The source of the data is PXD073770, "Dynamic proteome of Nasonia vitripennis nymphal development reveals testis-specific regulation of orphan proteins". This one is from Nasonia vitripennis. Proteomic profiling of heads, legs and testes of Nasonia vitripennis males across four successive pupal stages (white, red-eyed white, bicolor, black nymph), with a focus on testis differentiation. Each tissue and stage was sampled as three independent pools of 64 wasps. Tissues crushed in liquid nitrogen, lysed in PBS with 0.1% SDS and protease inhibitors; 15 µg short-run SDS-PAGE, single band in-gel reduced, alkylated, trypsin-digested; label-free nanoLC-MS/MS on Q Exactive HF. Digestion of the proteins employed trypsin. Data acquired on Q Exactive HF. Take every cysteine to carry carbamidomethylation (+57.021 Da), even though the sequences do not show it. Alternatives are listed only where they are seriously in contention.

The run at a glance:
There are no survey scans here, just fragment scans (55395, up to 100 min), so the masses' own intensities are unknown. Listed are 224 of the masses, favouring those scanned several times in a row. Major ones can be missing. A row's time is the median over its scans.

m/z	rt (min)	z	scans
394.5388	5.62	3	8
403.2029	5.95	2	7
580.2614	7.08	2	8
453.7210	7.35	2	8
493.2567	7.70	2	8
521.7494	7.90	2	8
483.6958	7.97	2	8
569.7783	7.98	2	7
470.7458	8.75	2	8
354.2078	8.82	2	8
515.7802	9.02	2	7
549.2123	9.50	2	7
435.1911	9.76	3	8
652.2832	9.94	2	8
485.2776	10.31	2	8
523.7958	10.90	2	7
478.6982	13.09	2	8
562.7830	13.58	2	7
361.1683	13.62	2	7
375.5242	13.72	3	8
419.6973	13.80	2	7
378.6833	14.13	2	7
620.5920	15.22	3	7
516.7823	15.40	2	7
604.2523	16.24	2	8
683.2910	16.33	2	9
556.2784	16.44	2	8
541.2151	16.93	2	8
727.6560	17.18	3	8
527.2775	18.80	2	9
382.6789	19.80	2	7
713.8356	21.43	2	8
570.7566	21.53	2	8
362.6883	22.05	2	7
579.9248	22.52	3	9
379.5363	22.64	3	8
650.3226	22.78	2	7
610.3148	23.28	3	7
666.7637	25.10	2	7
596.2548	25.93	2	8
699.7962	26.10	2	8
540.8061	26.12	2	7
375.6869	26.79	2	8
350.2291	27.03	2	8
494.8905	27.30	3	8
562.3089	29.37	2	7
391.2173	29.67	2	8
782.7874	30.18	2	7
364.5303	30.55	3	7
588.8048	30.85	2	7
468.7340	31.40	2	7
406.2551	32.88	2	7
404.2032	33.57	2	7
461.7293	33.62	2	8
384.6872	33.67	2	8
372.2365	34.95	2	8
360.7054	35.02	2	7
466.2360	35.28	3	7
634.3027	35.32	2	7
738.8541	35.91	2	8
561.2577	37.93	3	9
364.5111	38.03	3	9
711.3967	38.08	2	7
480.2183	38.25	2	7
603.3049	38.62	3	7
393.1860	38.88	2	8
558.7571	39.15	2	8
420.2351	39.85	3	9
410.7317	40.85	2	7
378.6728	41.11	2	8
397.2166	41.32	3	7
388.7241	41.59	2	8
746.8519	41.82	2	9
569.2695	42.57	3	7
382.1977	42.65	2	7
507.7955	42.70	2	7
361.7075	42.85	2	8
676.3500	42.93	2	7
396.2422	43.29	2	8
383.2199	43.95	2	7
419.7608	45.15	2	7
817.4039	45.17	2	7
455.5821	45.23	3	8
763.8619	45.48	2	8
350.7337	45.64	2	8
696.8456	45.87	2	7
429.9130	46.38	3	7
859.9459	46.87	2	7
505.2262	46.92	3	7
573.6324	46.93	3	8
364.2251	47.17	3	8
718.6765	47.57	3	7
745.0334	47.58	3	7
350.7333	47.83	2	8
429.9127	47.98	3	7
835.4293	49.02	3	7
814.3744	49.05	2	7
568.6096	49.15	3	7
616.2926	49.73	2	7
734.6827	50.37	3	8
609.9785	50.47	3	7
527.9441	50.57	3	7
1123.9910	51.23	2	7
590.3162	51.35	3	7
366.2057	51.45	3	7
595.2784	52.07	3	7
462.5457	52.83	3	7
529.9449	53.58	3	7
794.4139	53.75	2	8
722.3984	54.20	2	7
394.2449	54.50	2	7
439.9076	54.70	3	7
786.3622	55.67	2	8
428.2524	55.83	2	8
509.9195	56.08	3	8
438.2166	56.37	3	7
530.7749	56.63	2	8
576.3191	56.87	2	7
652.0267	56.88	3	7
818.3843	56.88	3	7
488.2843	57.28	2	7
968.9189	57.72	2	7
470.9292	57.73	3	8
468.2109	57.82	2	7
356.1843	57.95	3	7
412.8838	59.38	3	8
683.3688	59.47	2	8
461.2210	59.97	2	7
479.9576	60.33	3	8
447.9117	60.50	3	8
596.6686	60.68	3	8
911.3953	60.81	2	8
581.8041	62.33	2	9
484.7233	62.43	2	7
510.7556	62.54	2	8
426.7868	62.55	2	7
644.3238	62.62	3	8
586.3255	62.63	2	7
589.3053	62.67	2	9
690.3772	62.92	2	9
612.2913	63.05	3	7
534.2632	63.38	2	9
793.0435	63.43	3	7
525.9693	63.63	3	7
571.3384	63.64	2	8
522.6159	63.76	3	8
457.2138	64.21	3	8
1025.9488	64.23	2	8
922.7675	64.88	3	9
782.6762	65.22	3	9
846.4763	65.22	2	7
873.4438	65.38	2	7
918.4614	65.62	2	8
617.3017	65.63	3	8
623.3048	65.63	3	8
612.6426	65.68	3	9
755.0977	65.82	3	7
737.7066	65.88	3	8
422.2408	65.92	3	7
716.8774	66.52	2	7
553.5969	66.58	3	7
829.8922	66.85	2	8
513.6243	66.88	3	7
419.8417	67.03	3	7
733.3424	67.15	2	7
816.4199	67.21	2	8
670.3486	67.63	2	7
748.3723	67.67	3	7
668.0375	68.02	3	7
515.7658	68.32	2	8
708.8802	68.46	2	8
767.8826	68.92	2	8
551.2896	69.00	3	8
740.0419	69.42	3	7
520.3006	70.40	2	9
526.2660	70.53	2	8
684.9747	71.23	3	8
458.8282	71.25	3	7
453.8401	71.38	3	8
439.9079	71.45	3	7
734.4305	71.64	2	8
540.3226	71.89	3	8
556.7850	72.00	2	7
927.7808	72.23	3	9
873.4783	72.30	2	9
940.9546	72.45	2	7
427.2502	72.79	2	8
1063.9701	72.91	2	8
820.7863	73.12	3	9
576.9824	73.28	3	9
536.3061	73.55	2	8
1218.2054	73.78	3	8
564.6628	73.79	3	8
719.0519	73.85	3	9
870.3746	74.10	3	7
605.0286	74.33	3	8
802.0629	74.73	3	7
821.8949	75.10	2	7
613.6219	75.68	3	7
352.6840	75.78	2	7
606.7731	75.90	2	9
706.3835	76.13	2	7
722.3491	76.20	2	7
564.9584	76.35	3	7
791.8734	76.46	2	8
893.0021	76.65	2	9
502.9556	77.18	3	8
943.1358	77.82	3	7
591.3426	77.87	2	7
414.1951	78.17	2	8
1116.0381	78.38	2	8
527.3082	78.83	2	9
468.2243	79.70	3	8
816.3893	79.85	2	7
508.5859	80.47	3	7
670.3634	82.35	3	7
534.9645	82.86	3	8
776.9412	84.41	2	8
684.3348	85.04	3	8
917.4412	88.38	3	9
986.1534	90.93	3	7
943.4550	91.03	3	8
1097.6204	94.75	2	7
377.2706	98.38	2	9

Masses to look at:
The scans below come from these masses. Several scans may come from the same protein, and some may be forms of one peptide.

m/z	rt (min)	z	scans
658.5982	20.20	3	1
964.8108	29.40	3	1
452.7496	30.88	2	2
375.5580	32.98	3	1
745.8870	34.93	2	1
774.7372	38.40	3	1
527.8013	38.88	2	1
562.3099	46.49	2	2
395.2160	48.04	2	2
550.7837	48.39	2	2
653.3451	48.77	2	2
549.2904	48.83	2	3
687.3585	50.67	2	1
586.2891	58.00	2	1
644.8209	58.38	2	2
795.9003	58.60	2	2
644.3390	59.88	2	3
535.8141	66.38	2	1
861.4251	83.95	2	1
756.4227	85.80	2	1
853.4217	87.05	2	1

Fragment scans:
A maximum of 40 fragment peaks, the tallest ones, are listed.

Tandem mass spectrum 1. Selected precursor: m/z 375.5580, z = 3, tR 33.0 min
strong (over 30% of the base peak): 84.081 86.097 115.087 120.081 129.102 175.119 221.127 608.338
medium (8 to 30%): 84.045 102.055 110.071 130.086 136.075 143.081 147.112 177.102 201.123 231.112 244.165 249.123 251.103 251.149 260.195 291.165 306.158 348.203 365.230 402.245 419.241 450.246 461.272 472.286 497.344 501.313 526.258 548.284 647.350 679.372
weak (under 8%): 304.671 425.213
Assignment: KVHIVELMR, secure
Fragment annotation:
| m/z | ion |
|---|---|
| 84.05 | Imm-E-H2O |
| 84.08 | Imm-K-NH3 |
| 86.10 | Imm-L/I |
| 102.06 | Imm-E |
| 110.07 | Imm-H |
| 175.12 | y1 |
| 306.16 | y2 |
| 348.20 | b3-NH3 |
| 365.23 | b3 |
| 419.24 | y3 |
| 548.28 | y4 |
| 647.35 | y5 |

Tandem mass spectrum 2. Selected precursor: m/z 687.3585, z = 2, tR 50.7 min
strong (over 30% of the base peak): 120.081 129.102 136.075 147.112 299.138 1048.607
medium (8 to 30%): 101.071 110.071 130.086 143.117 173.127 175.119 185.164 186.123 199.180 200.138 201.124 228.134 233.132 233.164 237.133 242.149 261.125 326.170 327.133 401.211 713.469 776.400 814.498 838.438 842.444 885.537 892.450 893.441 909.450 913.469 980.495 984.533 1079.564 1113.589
Assignment: M[Oxidation]LEGTIVNVPER, probable
Fragment annotation:
| m/z | ion |
|---|---|
| 175.12 | y1 |
| 233.13 | a2 |
| 261.13 | b2 |
| 326.17 | b3-CH4SO |
| 401.21 | y3 |
| 984.53 | y9 |
| 1113.59 | y10 |

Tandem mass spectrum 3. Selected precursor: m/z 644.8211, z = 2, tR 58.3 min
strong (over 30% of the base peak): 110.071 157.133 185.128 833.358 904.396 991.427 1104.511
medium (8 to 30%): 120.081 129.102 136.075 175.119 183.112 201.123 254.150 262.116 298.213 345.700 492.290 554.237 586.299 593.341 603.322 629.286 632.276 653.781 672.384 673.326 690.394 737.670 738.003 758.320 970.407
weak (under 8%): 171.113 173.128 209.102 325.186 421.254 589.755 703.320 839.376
Assignment: AILSACSTYFR, secure
Fragment annotation:
| m/z | ion |
|---|---|
| 120.08 | Imm-F |
| 136.08 | Imm-Y |
| 157.13 | a2 |
| 173.13 | int(LS-CO) |
| 175.12 | y1 |
| 183.11 | int(LS-H2O) |
| 185.13 | b2 |
| 201.12 | int(LS) |
| 298.21 | b3 |
| 586.30 | y4 |
| 673.33 | y5 |
| 833.36 | y6 |
| 904.40 | y7 |
| 991.43 | y8 |
| 1104.51 | y9 |

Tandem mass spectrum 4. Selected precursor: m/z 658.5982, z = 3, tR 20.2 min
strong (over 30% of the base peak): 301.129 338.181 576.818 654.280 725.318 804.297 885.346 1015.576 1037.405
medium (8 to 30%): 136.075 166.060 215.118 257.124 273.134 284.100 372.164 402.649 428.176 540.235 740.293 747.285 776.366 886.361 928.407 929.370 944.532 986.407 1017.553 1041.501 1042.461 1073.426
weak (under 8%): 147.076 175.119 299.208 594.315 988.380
Assignment: HLM[Oxidation]M[Oxidation]SDGPSTCANSDYR, secure
Fragment annotation:
| m/z | ion |
|---|---|
| 136.08 | Imm-Y |
| 175.12 | y1 |
| 338.18 | y2 |
| 402.65 | b7^2+ |
| 540.24 | y4 |
| 654.28 | y5 |
| 725.32 | y6 |
| 804.30 | b7 |
| 885.35 | y7 |
| 988.38 | b9 |
| 1073.43 | y9 |

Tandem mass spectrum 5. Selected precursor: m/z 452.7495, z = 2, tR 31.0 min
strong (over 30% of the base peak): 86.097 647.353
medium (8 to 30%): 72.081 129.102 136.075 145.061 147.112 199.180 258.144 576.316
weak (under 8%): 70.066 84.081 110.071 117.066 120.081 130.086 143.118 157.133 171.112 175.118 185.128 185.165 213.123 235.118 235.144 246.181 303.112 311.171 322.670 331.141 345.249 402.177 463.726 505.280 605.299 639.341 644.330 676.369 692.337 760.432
Assignment: SGLAACVVK, secure
Fragment annotation:
| m/z | ion |
|---|---|
| 72.08 | Imm-V |
| 84.08 | Imm-K-NH3 |
| 86.10 | Imm-L/I |
| 117.07 | a2 |
| 129.10 | y1-H2O |
| 130.09 | y1-NH3 |
| 143.12 | int(GL-CO) |
| 145.06 | b2 |
| 147.11 | y1 |
| 157.13 | int(LA-CO) |
| 171.11 | int(GL) |
| 185.13 | int(LA) |
| 246.18 | y2 |
| 258.14 | b3 |
| 303.11 | int(AAC) |
| 311.17 | b4-H2O |
| 331.14 | int(ACV) |
| 345.25 | y3 |
| 402.18 | int(AACV) |
| 505.28 | y4 |
| 576.32 | y5 |
| 647.35 | y6 |
| 760.43 | y7 |

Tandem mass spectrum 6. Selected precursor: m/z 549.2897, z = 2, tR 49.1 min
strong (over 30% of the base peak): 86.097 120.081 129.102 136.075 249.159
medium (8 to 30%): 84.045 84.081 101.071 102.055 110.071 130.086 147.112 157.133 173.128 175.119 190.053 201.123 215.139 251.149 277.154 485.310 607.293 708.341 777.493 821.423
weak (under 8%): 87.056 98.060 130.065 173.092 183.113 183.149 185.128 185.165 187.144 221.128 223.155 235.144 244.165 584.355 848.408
Assignment: IYITGGFNGR, probable
Fragment annotation:
| m/z | ion |
|---|---|
| 86.10 | Imm-L/I |
| 87.06 | Imm-N |
| 120.08 | Imm-F |
| 136.08 | Imm-Y |
| 175.12 | y1 |
| 187.14 | int(IT-CO) |
| 215.14 | int(IT) |
| 249.16 | a2 |
| 277.15 | b2 |
| 607.29 | y6 |
| 708.34 | y7 |
| 821.42 | y8 |

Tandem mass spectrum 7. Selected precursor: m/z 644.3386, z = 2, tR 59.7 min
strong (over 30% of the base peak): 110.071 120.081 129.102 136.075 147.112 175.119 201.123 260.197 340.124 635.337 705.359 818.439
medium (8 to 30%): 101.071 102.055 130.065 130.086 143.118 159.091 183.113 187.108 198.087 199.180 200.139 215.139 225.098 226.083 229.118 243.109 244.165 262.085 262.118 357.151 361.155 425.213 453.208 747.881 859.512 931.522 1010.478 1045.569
Assignment: QNNLLCDAVLK, secure
Fragment annotation:
| m/z | ion |
|---|---|
| 101.07 | a1 |
| 129.10 | y1-H2O |
| 130.09 | y1-NH3 |
| 147.11 | y1 |
| 225.10 | b2-H2O |
| 226.08 | b2-NH3 |
| 243.11 | b2 |
| 260.20 | y2 |
| 340.12 | b3-NH3 |
| 357.15 | b3 |
| 453.21 | b4-NH3 |
| 635.34 | precursor-H2O^2+ |
| 705.36 | y6 |
| 818.44 | y7 |
| 931.52 | y8 |
| 1010.48 | b9-H2O |
| 1045.57 | y9 |

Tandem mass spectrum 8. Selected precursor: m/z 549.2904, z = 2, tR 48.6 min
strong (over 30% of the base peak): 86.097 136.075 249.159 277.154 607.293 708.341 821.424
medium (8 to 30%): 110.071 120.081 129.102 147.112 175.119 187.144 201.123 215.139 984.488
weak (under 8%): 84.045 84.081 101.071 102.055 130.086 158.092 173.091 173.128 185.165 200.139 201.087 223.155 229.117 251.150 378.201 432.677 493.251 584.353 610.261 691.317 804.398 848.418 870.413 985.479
Same precursor as scan 6 and at about the same time. Shared peaks include scan 6's b2, y1, y6, y7 and y8.
Assignment: IYITGGFNGR, secure
Fragment annotation:
| m/z | ion |
|---|---|
| 86.10 | Imm-L/I |
| 120.08 | Imm-F |
| 136.08 | Imm-Y |
| 158.09 | y1-NH3 |
| 175.12 | y1 |
| 187.14 | int(IT-CO) |
| 215.14 | int(IT) |
| 249.16 | a2 |
| 277.15 | b2 |
| 378.20 | int(YIT) |
| 493.25 | y4 |
| 607.29 | y6 |
| 691.32 | y7-NH3 |
| 708.34 | y7 |
| 804.40 | y8-NH3 |
| 821.42 | y8 |
| 984.49 | y9 |

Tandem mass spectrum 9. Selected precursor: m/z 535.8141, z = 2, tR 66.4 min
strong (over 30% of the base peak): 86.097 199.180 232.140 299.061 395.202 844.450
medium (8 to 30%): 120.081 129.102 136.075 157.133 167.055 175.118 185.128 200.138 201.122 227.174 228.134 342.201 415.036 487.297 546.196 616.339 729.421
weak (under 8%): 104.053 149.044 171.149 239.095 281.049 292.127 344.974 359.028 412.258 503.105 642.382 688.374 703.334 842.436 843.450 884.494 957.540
Assignment: LLDIEALQR, secure
Fragment annotation:
| m/z | ion |
|---|---|
| 86.10 | Imm-L/I |
| 157.13 | int(AL-CO) |
| 175.12 | y1 |
| 185.13 | int(AL) |
| 199.18 | a2 |
| 227.17 | b2 |
| 342.20 | b3 |
| 487.30 | y4 |
| 616.34 | y5 |
| 729.42 | y6 |
| 844.45 | y7 |
| 957.54 | y8 |

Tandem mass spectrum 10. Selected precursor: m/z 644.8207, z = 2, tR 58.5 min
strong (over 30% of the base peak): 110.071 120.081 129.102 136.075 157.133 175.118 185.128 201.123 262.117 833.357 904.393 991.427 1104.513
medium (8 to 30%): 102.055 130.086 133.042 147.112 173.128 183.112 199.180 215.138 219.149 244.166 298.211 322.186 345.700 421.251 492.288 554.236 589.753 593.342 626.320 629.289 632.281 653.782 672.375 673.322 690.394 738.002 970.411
Same precursor as scan 3 and at about the same time. The peaks in common include scan 3's b2, b3, y1, y5, y6, y7, y8 and y9.
Assignment: AILSACSTYFR, secure
Fragment annotation:
| m/z | ion |
|---|---|
| 120.08 | Imm-F |
| 133.04 | Imm-C(cam) |
| 136.08 | Imm-Y |
| 157.13 | a2 |
| 173.13 | int(LS-CO) |
| 175.12 | y1 |
| 183.11 | int(LS-H2O) |
| 185.13 | b2 |
| 201.12 | int(LS) |
| 298.21 | b3 |
| 322.19 | y2 |
| 673.32 | y5 |
| 833.36 | y6 |
| 904.39 | y7 |
| 991.43 | y8 |
| 1104.51 | y9 |

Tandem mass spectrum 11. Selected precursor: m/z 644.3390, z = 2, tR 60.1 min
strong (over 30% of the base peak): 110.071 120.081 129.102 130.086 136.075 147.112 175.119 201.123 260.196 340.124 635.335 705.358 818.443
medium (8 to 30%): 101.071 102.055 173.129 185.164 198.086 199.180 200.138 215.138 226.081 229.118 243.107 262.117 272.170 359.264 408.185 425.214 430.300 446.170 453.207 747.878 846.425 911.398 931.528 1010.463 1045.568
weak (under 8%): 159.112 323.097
The same precursor as scan 7 and at about the same time. The peaks in common include that scan's b2, y1, y2, y6, y7, y8 and y9.
Assignment: QNNLLCDAVLK, secure
Fragment annotation:
| m/z | ion |
|---|---|
| 101.07 | a1 |
| 129.10 | y1-H2O |
| 130.09 | y1-NH3 |
| 147.11 | y1 |
| 226.08 | b2-NH3 |
| 243.11 | b2 |
| 260.20 | y2 |
| 340.12 | b3-NH3 |
| 359.26 | y3 |
| 430.30 | y4 |
| 446.17 | int(CDAV) |
| 453.21 | b4-NH3 |
| 635.34 | precursor-H2O^2+ |
| 705.36 | y6 |
| 818.44 | y7 |
| 911.40 | b8-H2O |
| 931.53 | y8 |
| 1010.46 | b9-H2O |
| 1045.57 | y9 |

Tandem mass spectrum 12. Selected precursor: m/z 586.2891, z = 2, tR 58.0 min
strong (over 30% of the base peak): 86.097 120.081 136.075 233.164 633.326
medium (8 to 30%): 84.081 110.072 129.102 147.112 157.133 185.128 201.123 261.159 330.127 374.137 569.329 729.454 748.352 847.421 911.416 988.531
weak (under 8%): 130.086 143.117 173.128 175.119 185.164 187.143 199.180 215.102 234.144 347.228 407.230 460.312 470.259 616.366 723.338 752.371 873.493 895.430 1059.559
Assignment: FLYDPEM[Oxidation]IK, secure
Fragment annotation:
| m/z | ion |
|---|---|
| 84.08 | Imm-K-NH3 |
| 86.10 | Imm-L/I |
| 120.08 | Imm-F |
| 129.10 | y1-H2O |
| 130.09 | y1-NH3 |
| 136.08 | Imm-Y |
| 147.11 | y1 |
| 233.16 | a2 |
| 261.16 | b2 |
| 374.14 | int(PEM[Oxidation]) |
| 407.23 | y3 |
| 569.33 | y5-CH4SO |
| 633.33 | y5 |
| 748.35 | y6 |
| 847.42 | y7-CH4SO |
| 911.42 | y7 |

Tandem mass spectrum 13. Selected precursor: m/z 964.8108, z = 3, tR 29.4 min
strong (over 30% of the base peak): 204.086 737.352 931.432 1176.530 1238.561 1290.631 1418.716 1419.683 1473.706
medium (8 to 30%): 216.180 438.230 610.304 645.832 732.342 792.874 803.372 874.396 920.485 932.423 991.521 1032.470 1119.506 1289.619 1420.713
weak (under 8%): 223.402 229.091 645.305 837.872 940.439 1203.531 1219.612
Assignment: no peptide assigned
Part of the spectrum fits: KPNPNQQLANNAQPSLGSTGAASNQNNR/3 at m/z 964.47, with y5 645.31, y6 732.34, y7 803.37, y9 931.43, y11 1119.51, y12 1176.53, b11 1219.61, y13 1289.62, b13 1418.72, y15 1473.71

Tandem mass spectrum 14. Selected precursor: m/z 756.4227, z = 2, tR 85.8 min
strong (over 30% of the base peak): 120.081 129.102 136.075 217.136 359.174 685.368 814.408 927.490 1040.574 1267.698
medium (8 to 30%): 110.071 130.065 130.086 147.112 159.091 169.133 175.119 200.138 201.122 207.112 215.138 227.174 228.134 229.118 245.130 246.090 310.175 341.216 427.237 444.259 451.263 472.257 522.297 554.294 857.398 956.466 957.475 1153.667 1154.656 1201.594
Assignment: IMNLLLEYAYLR, probable
Fragment annotation:
| m/z | ion |
|---|---|
| 136.08 | Imm-Y |
| 175.12 | y1 |
| 200.14 | int(NL-CO) |
| 217.14 | a2 |
| 227.17 | int(LL) |
| 228.13 | int(NL) |
| 245.13 | b2 |
| 246.09 | int(MN) |
| 341.22 | int(NLL) |
| 359.17 | b3 |
| 444.26 | a4 |
| 451.26 | y3 |
| 472.26 | b4 |
| 522.30 | y4 |
| 685.37 | y5 |
| 814.41 | y6 |
| 927.49 | y7 |
| 1040.57 | y8 |
| 1153.67 | y9 |
| 1267.70 | y10 |

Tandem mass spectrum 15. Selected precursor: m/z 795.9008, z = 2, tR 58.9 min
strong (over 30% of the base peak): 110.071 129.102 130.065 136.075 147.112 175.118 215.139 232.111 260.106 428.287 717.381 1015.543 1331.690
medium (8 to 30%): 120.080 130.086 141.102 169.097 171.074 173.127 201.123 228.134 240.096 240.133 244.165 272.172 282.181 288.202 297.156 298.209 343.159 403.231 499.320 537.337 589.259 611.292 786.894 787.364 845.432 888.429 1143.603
Assignment: CVSTQGLQSLNDLR, secure
Fragment annotation:
| m/z | ion |
|---|---|
| 175.12 | y1 |
| 232.11 | a2 |
| 260.11 | b2 |
| 288.20 | y2 |
| 343.16 | int(LND) |
| 403.23 | y3 |
| 717.38 | y6 |
| 786.89 | precursor-H2O^2+ |
| 845.43 | y7 |
| 1015.54 | y9 |
| 1143.60 | y10 |
| 1331.69 | y12 |

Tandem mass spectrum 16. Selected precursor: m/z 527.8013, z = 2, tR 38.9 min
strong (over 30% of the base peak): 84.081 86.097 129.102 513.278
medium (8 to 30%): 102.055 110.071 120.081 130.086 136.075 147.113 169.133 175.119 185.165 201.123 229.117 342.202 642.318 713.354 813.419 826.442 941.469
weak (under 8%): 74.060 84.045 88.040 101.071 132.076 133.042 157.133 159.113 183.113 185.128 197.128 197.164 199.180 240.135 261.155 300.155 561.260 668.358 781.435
Assignment: KIFEYLNK, probable
Fragment annotation:
| m/z | ion |
|---|---|
| 84.05 | Imm-E-H2O |
| 84.08 | Imm-K-NH3 |
| 86.10 | Imm-L/I |
| 102.06 | Imm-E |
| 120.08 | Imm-F |
| 129.10 | y1-H2O |
| 130.09 | y1-NH3 |
| 136.08 | Imm-Y |
| 147.11 | y1 |
| 261.16 | y2 |
| 813.42 | y6 |
Another precursor seems to contribute: IDLAEPSGPR/2 at m/z 527.78, with y1 175.12, b2 229.12, b3 342.20, y5 513.28, y6 642.32, y7 713.35, y8 826.44, y9 941.47

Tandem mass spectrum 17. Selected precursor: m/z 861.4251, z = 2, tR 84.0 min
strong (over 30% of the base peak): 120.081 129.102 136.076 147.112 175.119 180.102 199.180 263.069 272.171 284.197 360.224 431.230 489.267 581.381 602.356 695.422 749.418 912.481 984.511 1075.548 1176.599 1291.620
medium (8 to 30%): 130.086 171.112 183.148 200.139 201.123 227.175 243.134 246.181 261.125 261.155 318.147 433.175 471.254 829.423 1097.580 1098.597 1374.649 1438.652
Assignment: LGLM[Oxidation]DTYYFLENVK, secure
Fragment annotation:
| m/z | ion |
|---|---|
| 120.08 | Imm-F |
| 129.10 | y1-H2O |
| 130.09 | y1-NH3 |
| 136.08 | Imm-Y |
| 147.11 | y1 |
| 171.11 | b2 |
| 243.13 | int(LE) |
| 246.18 | y2 |
| 261.13 | int(LM[Oxidation]) |
| 263.07 | int(M[Oxidation]D) |
| 284.20 | b3 |
| 318.15 | int(GLM[Oxidation]) |
| 360.22 | y3 |
| 431.23 | b4 |
| 433.18 | int(GLM[Oxidation]D) |
| 471.25 | y4-H2O |
| 489.27 | y4 |
| 602.36 | y5 |
| 749.42 | y6 |
| 829.42 | precursor-CH4SO^2+ |
| 912.48 | y7 |
| 1075.55 | y8 |
| 1176.60 | y9 |
| 1291.62 | y10 |
| 1374.65 | y11-CH4SO |
| 1438.65 | y11 |

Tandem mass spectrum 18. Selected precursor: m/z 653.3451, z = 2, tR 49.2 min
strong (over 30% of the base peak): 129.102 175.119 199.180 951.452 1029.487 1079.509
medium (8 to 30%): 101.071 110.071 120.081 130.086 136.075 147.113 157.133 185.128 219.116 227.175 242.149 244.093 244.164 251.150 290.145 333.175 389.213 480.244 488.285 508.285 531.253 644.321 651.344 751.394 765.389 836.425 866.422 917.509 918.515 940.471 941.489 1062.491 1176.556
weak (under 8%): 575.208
Assignment: LLQDANYVVDR, secure
Fragment annotation:
| m/z | ion |
|---|---|
| 101.07 | Imm-Q |
| 136.08 | Imm-Y |
| 175.12 | y1 |
| 199.18 | a2 |
| 227.18 | b2 |
| 242.15 | int(LQ) |
| 244.09 | int(QD) |
| 290.15 | y2 |
| 389.21 | y3 |
| 488.29 | y4 |
| 531.25 | y9-H2O^2+ |
| 651.34 | y5 |
| 765.39 | y6 |
| 836.43 | y7 |
| 951.45 | y8 |
| 1062.49 | y9-NH3 |
| 1079.51 | y9 |

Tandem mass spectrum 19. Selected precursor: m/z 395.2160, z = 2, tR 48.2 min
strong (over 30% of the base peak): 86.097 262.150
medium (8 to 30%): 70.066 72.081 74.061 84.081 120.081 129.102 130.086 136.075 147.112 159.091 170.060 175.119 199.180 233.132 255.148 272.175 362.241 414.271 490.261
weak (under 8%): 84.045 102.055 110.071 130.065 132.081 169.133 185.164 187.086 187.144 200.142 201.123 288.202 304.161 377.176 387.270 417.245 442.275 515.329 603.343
Assignment: no peptide assigned

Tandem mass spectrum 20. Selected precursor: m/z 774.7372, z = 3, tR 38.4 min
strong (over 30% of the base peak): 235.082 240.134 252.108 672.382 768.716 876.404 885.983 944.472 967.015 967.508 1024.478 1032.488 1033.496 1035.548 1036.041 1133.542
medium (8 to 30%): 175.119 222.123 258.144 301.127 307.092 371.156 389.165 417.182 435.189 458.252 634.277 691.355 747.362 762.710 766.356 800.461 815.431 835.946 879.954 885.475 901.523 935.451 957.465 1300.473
Assignment: NHHYVAGNEACRPIVIETLK isolated at M+1, uncertain
Fragment annotation:
| m/z | ion |
|---|---|
| 235.08 | b2-NH3 |
| 252.11 | b2 |
| 371.16 | b3-H2O |
| 389.17 | b3 |
| 634.28 | b5-NH3 |
| 768.72 | precursor-NH3^3+ |
| 835.95 | y15^2+ |
| 885.48 | y16^2+ |
| 885.98 | y16^2+ isotope |
| 967.02 | y17^2+ |
| 967.51 | y17^2+ isotope |
| 1035.55 | y18^2+ |
| 1036.04 | y18^2+ isotope |

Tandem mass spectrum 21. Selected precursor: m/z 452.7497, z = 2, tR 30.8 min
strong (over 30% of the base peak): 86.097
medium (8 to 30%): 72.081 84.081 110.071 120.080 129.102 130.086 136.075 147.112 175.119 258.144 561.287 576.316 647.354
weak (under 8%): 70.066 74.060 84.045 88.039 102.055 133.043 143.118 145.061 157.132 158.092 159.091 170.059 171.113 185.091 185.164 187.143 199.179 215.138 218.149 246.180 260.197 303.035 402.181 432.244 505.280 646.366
Same precursor as scan 5 and at about the same time. Recurring here: scan 5's b2, b3, y1, y2, y4, y5 and y6.
Assignment: SGLAACVVK, secure
Fragment annotation:
| m/z | ion |
|---|---|
| 72.08 | Imm-V |
| 84.08 | Imm-K-NH3 |
| 86.10 | Imm-L/I |
| 129.10 | y1-H2O |
| 130.09 | y1-NH3 |
| 133.04 | Imm-C(cam) |
| 143.12 | int(GL-CO) |
| 145.06 | b2 |
| 147.11 | y1 |
| 171.11 | int(GL) |
| 246.18 | y2 |
| 258.14 | b3 |
| 402.18 | int(AACV) |
| 505.28 | y4 |
| 576.32 | y5 |
| 647.35 | y6 |

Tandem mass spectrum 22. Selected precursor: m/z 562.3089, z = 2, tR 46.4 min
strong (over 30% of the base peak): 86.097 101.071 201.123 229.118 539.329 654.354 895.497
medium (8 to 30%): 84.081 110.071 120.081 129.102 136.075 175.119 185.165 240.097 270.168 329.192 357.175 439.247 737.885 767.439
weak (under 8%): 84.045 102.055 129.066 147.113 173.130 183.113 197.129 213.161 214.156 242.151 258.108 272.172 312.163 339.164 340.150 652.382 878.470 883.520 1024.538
Assignment: VEQIDPLGPR, secure
Fragment annotation:
| m/z | ion |
|---|---|
| 84.05 | Imm-E-H2O |
| 86.10 | Imm-L/I |
| 101.07 | Imm-Q |
| 102.06 | Imm-E |
| 175.12 | y1 |
| 201.12 | a2 |
| 214.16 | int(QI-CO) |
| 229.12 | b2 |
| 240.10 | int(EQ-H2O) |
| 242.15 | int(QI) |
| 258.11 | int(EQ) |
| 270.17 | y5^2+ |
| 272.17 | y2 |
| 312.16 | y3-NH3 |
| 329.19 | y3 |
| 339.16 | b3-H2O |
| 340.15 | b3-NH3 |
| 357.18 | b3 |
| 439.25 | y8-H2O^2+ |
| 539.33 | y5 |
| 654.35 | y6 |
| 767.44 | y7 |
| 878.47 | y8-NH3 |
| 895.50 | y8 |
| 1024.54 | y9 |

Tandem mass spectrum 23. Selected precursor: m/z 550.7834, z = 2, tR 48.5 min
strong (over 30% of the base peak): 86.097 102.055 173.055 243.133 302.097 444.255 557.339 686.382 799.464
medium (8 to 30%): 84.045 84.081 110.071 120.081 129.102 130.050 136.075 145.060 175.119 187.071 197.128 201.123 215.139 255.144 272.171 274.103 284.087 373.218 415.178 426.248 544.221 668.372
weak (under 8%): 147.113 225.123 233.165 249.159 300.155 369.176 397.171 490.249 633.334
Assignment: DGELEIATPR, secure
Fragment annotation:
| m/z | ion |
|---|---|
| 84.05 | Imm-E-H2O |
| 86.10 | Imm-L/I |
| 102.06 | Imm-E |
| 145.06 | a2 |
| 173.06 | b2 |
| 175.12 | y1 |
| 187.07 | int(GE) |
| 215.14 | int(EL-CO) |
| 225.12 | int(EL-H2O) |
| 243.13 | int(EL) |
| 255.14 | y2-NH3 |
| 272.17 | y2 |
| 274.10 | a3 |
| 284.09 | b3-H2O |
| 300.16 | int(GEL) |
| 302.10 | b3 |
| 373.22 | y3 |
| 397.17 | b4-H2O |
| 415.18 | b4 |
| 426.25 | y4-H2O |
| 444.26 | y4 |
| 544.22 | b5 |
| 557.34 | y5 |
| 668.37 | y6-H2O |
| 686.38 | y6 |
| 799.46 | y7 |

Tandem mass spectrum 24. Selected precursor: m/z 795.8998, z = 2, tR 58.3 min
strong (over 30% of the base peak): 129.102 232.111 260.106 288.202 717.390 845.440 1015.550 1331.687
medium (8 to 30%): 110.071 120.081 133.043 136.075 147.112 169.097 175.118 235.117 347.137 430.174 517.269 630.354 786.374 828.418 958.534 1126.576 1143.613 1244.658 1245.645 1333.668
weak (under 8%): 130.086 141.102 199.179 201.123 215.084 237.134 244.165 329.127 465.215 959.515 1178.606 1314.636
The same precursor as scan 15. Recurring here: scan 15's b2, y1, y2, y6, y7, y9, y10 and y12.
Assignment: CVSTQGLQSLNDLR, secure
Fragment annotation:
| m/z | ion |
|---|---|
| 133.04 | a1 |
| 175.12 | y1 |
| 201.12 | int(SL) |
| 232.11 | a2 |
| 260.11 | b2 |
| 288.20 | y2 |
| 329.13 | b3-H2O |
| 347.14 | b3 |
| 430.17 | b4-H2O |
| 517.27 | y4 |
| 630.35 | y5 |
| 717.39 | y6 |
| 828.42 | y7-NH3 |
| 845.44 | y7 |
| 958.53 | y8 |
| 1015.55 | y9 |
| 1126.58 | y10-NH3 |
| 1143.61 | y10 |
| 1244.66 | y11 |
| 1331.69 | y12 |

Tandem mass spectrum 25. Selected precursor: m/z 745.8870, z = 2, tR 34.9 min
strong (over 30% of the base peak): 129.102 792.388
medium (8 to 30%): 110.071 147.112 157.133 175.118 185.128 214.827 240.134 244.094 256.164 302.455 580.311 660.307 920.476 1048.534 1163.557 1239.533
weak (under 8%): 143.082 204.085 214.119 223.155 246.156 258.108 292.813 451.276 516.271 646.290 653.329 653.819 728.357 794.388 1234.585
Assignment: LAAADQKPDEYLR isolated at M+1, secure
Fragment annotation:
| m/z | ion |
|---|---|
| 143.08 | int(AA) |
| 157.13 | a2 |
| 175.12 | y1 |
| 185.13 | b2 |
| 214.12 | int(AAA) |
| 244.09 | int(DQ) |
| 256.16 | b3 |
| 258.11 | int(AAD) |
| 516.27 | y8-NH3^2+ |
| 580.31 | y4 |
| 653.33 | y11^2+ |
| 792.39 | y6 |
| 920.48 | y7 |
| 1048.53 | y8 |
| 1163.56 | y9 |
| 1234.59 | y10 |

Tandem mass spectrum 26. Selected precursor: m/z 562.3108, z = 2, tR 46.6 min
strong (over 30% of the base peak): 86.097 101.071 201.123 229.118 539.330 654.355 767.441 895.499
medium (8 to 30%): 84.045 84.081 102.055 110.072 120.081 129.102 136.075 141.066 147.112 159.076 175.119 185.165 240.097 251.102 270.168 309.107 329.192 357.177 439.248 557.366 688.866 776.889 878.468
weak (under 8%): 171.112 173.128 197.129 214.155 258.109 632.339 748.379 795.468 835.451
Same precursor as scan 22 and at about the same time. Shared peaks include that scan's b3, y1, y3, y5, y5^2+, y6, y7 and y8.
Assignment: VEQIDPLGPR, secure
Fragment annotation:
| m/z | ion |
|---|---|
| 84.05 | Imm-E-H2O |
| 86.10 | Imm-L/I |
| 101.07 | Imm-Q |
| 102.06 | Imm-E |
| 171.11 | int(LG) |
| 175.12 | y1 |
| 201.12 | a2 |
| 229.12 | b2 |
| 240.10 | int(EQ-H2O) |
| 258.11 | int(EQ) |
| 270.17 | y5^2+ |
| 329.19 | y3 |
| 357.18 | b3 |
| 439.25 | y8-H2O^2+ |
| 539.33 | y5 |
| 654.36 | y6 |
| 767.44 | y7 |
| 878.47 | y8-NH3 |
| 895.50 | y8 |

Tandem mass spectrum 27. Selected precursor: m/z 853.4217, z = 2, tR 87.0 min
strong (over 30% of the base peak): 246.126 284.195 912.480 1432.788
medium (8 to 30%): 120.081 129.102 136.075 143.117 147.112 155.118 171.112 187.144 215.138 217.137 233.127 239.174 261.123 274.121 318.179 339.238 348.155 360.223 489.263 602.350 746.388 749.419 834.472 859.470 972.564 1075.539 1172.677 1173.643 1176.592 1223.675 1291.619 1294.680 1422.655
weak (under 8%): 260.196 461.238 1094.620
Relative to scan 17, the neutral mass is about 16.01 Da lighter. The peaks in common include that scan's y3, y4, y5, y6, y7, y8, y9 and y10. Moved by the same mass: scan 17's y11 to 1422.66.
Assignment: LGLMDTYYFLENVK, probable
Fragment annotation:
| m/z | ion |
|---|---|
| 120.08 | Imm-F |
| 129.10 | y1-H2O |
| 136.08 | Imm-Y |
| 143.12 | a2 |
| 147.11 | y1 |
| 171.11 | b2 |
| 284.20 | b3 |
| 360.22 | y3 |
| 489.26 | y4 |
| 602.35 | y5 |
| 749.42 | y6 |
| 912.48 | y7 |
| 1075.54 | y8 |
| 1176.59 | y9 |
| 1291.62 | y10 |
| 1422.66 | y11 |

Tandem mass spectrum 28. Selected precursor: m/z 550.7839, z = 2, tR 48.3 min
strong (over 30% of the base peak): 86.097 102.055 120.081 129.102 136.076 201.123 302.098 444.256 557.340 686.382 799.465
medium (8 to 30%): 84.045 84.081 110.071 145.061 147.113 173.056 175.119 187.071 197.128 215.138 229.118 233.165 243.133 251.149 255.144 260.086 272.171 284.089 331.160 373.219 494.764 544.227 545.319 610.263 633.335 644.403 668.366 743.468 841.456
The same precursor as scan 23 and at about the same time. Recurring here: scan 23's b5, y1, y2, y3, y4, y5, y6 and y7.
Assignment: DGELEIATPR, secure
Fragment annotation:
| m/z | ion |
|---|---|
| 84.05 | Imm-E-H2O |
| 86.10 | Imm-L/I |
| 102.06 | Imm-E |
| 145.06 | a2 |
| 173.06 | b2 |
| 175.12 | y1 |
| 187.07 | int(GE) |
| 215.14 | int(EL-CO) |
| 243.13 | int(EL) |
| 255.14 | y2-NH3 |
| 272.17 | y2 |
| 284.09 | b3-H2O |
| 302.10 | b3 |
| 373.22 | y3 |
| 444.26 | y4 |
| 544.23 | b5 |
| 557.34 | y5 |
| 668.37 | y6-H2O |
| 686.38 | y6 |
| 799.47 | y7 |

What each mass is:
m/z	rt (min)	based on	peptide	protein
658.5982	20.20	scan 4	HLM[Oxidation]M[Oxidation]SDGPSTCANSDYR	Kelch-like protein diablo (A0A7M7Q1C6)
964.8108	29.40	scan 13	unlabelled	-
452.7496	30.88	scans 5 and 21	SGLAACVVK	Kelch-like protein diablo (A0A7M7Q1C6)
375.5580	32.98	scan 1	KVHIVELMR	Kelch-like protein diablo (A0A7M7Q1C6)
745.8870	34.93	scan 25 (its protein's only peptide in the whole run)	LAAADQKPDEYLR isolated at M+1	Protein maelstrom homolog (A0A7M7Q027) (rests on one peptide)
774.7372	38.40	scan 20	NHHYVAGNEACRPIVIETLK isolated at M+1 (uncertain)	Kelch-like protein diablo (A0A7M7Q1C6), if the peptide is right
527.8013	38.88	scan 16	KIFEYLNK	ClpX-type ZB domain-containing protein (A0A7M7GF59)
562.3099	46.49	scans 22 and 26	VEQIDPLGPR	Kelch-like protein diablo (A0A7M7Q1C6)
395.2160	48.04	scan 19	unlabelled	-
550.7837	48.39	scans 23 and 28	DGELEIATPR	Kelch-like protein diablo (A0A7M7Q1C6)
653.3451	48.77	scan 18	LLQDANYVVDR	ClpX-type ZB domain-containing protein (A0A7M7GF59)
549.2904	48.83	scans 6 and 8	IYITGGFNGR	Kelch-like protein diablo (A0A7M7Q1C6)
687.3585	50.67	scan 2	M[Oxidation]LEGTIVNVPER	ClpX-type ZB domain-containing protein (A0A7M7GF59)
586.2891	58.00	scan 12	FLYDPEM[Oxidation]IK	Kelch-like protein diablo (A0A7M7Q1C6)
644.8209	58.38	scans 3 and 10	AILSACSTYFR	Kelch-like protein diablo (A0A7M7Q1C6)
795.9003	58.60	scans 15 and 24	CVSTQGLQSLNDLR	Kelch-like protein diablo (A0A7M7Q1C6)
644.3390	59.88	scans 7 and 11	QNNLLCDAVLK	Kelch-like protein diablo (A0A7M7Q1C6)
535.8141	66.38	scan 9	LLDIEALQR	Kelch-like protein diablo (A0A7M7Q1C6)
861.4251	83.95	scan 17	LGLM[Oxidation]DTYYFLENVK	Kelch-like protein diablo (A0A7M7Q1C6)
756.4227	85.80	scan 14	IMNLLLEYAYLR	Kelch-like protein diablo (A0A7M7Q1C6)
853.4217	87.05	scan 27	LGLMDTYYFLENVK	Kelch-like protein diablo (A0A7M7Q1C6)

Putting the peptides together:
- Scans 1, 3, 4, 5, 6, 7, 8, 9, 10, 11, 12, 14, 15, 17, 21, 22, 23, 24, 26, 27 and 28: 13 peptides of Kelch-like protein diablo (A0A7M7Q1C6). These scans cover residues 41-82, 94-104, 128-139, 258-266, 270-283, 304-312, 315-324, 358-367, 473-482, 603-611 and 635-643 of its 672 residues. Scan 20 may belong here too.
- Scans 2, 16 and 18: 3 peptides of ClpX-type ZB domain-containing protein (100121647, A0A7M7GF59). These scans cover residues 143-150, 312-322 and 360-371 of its 596 residues.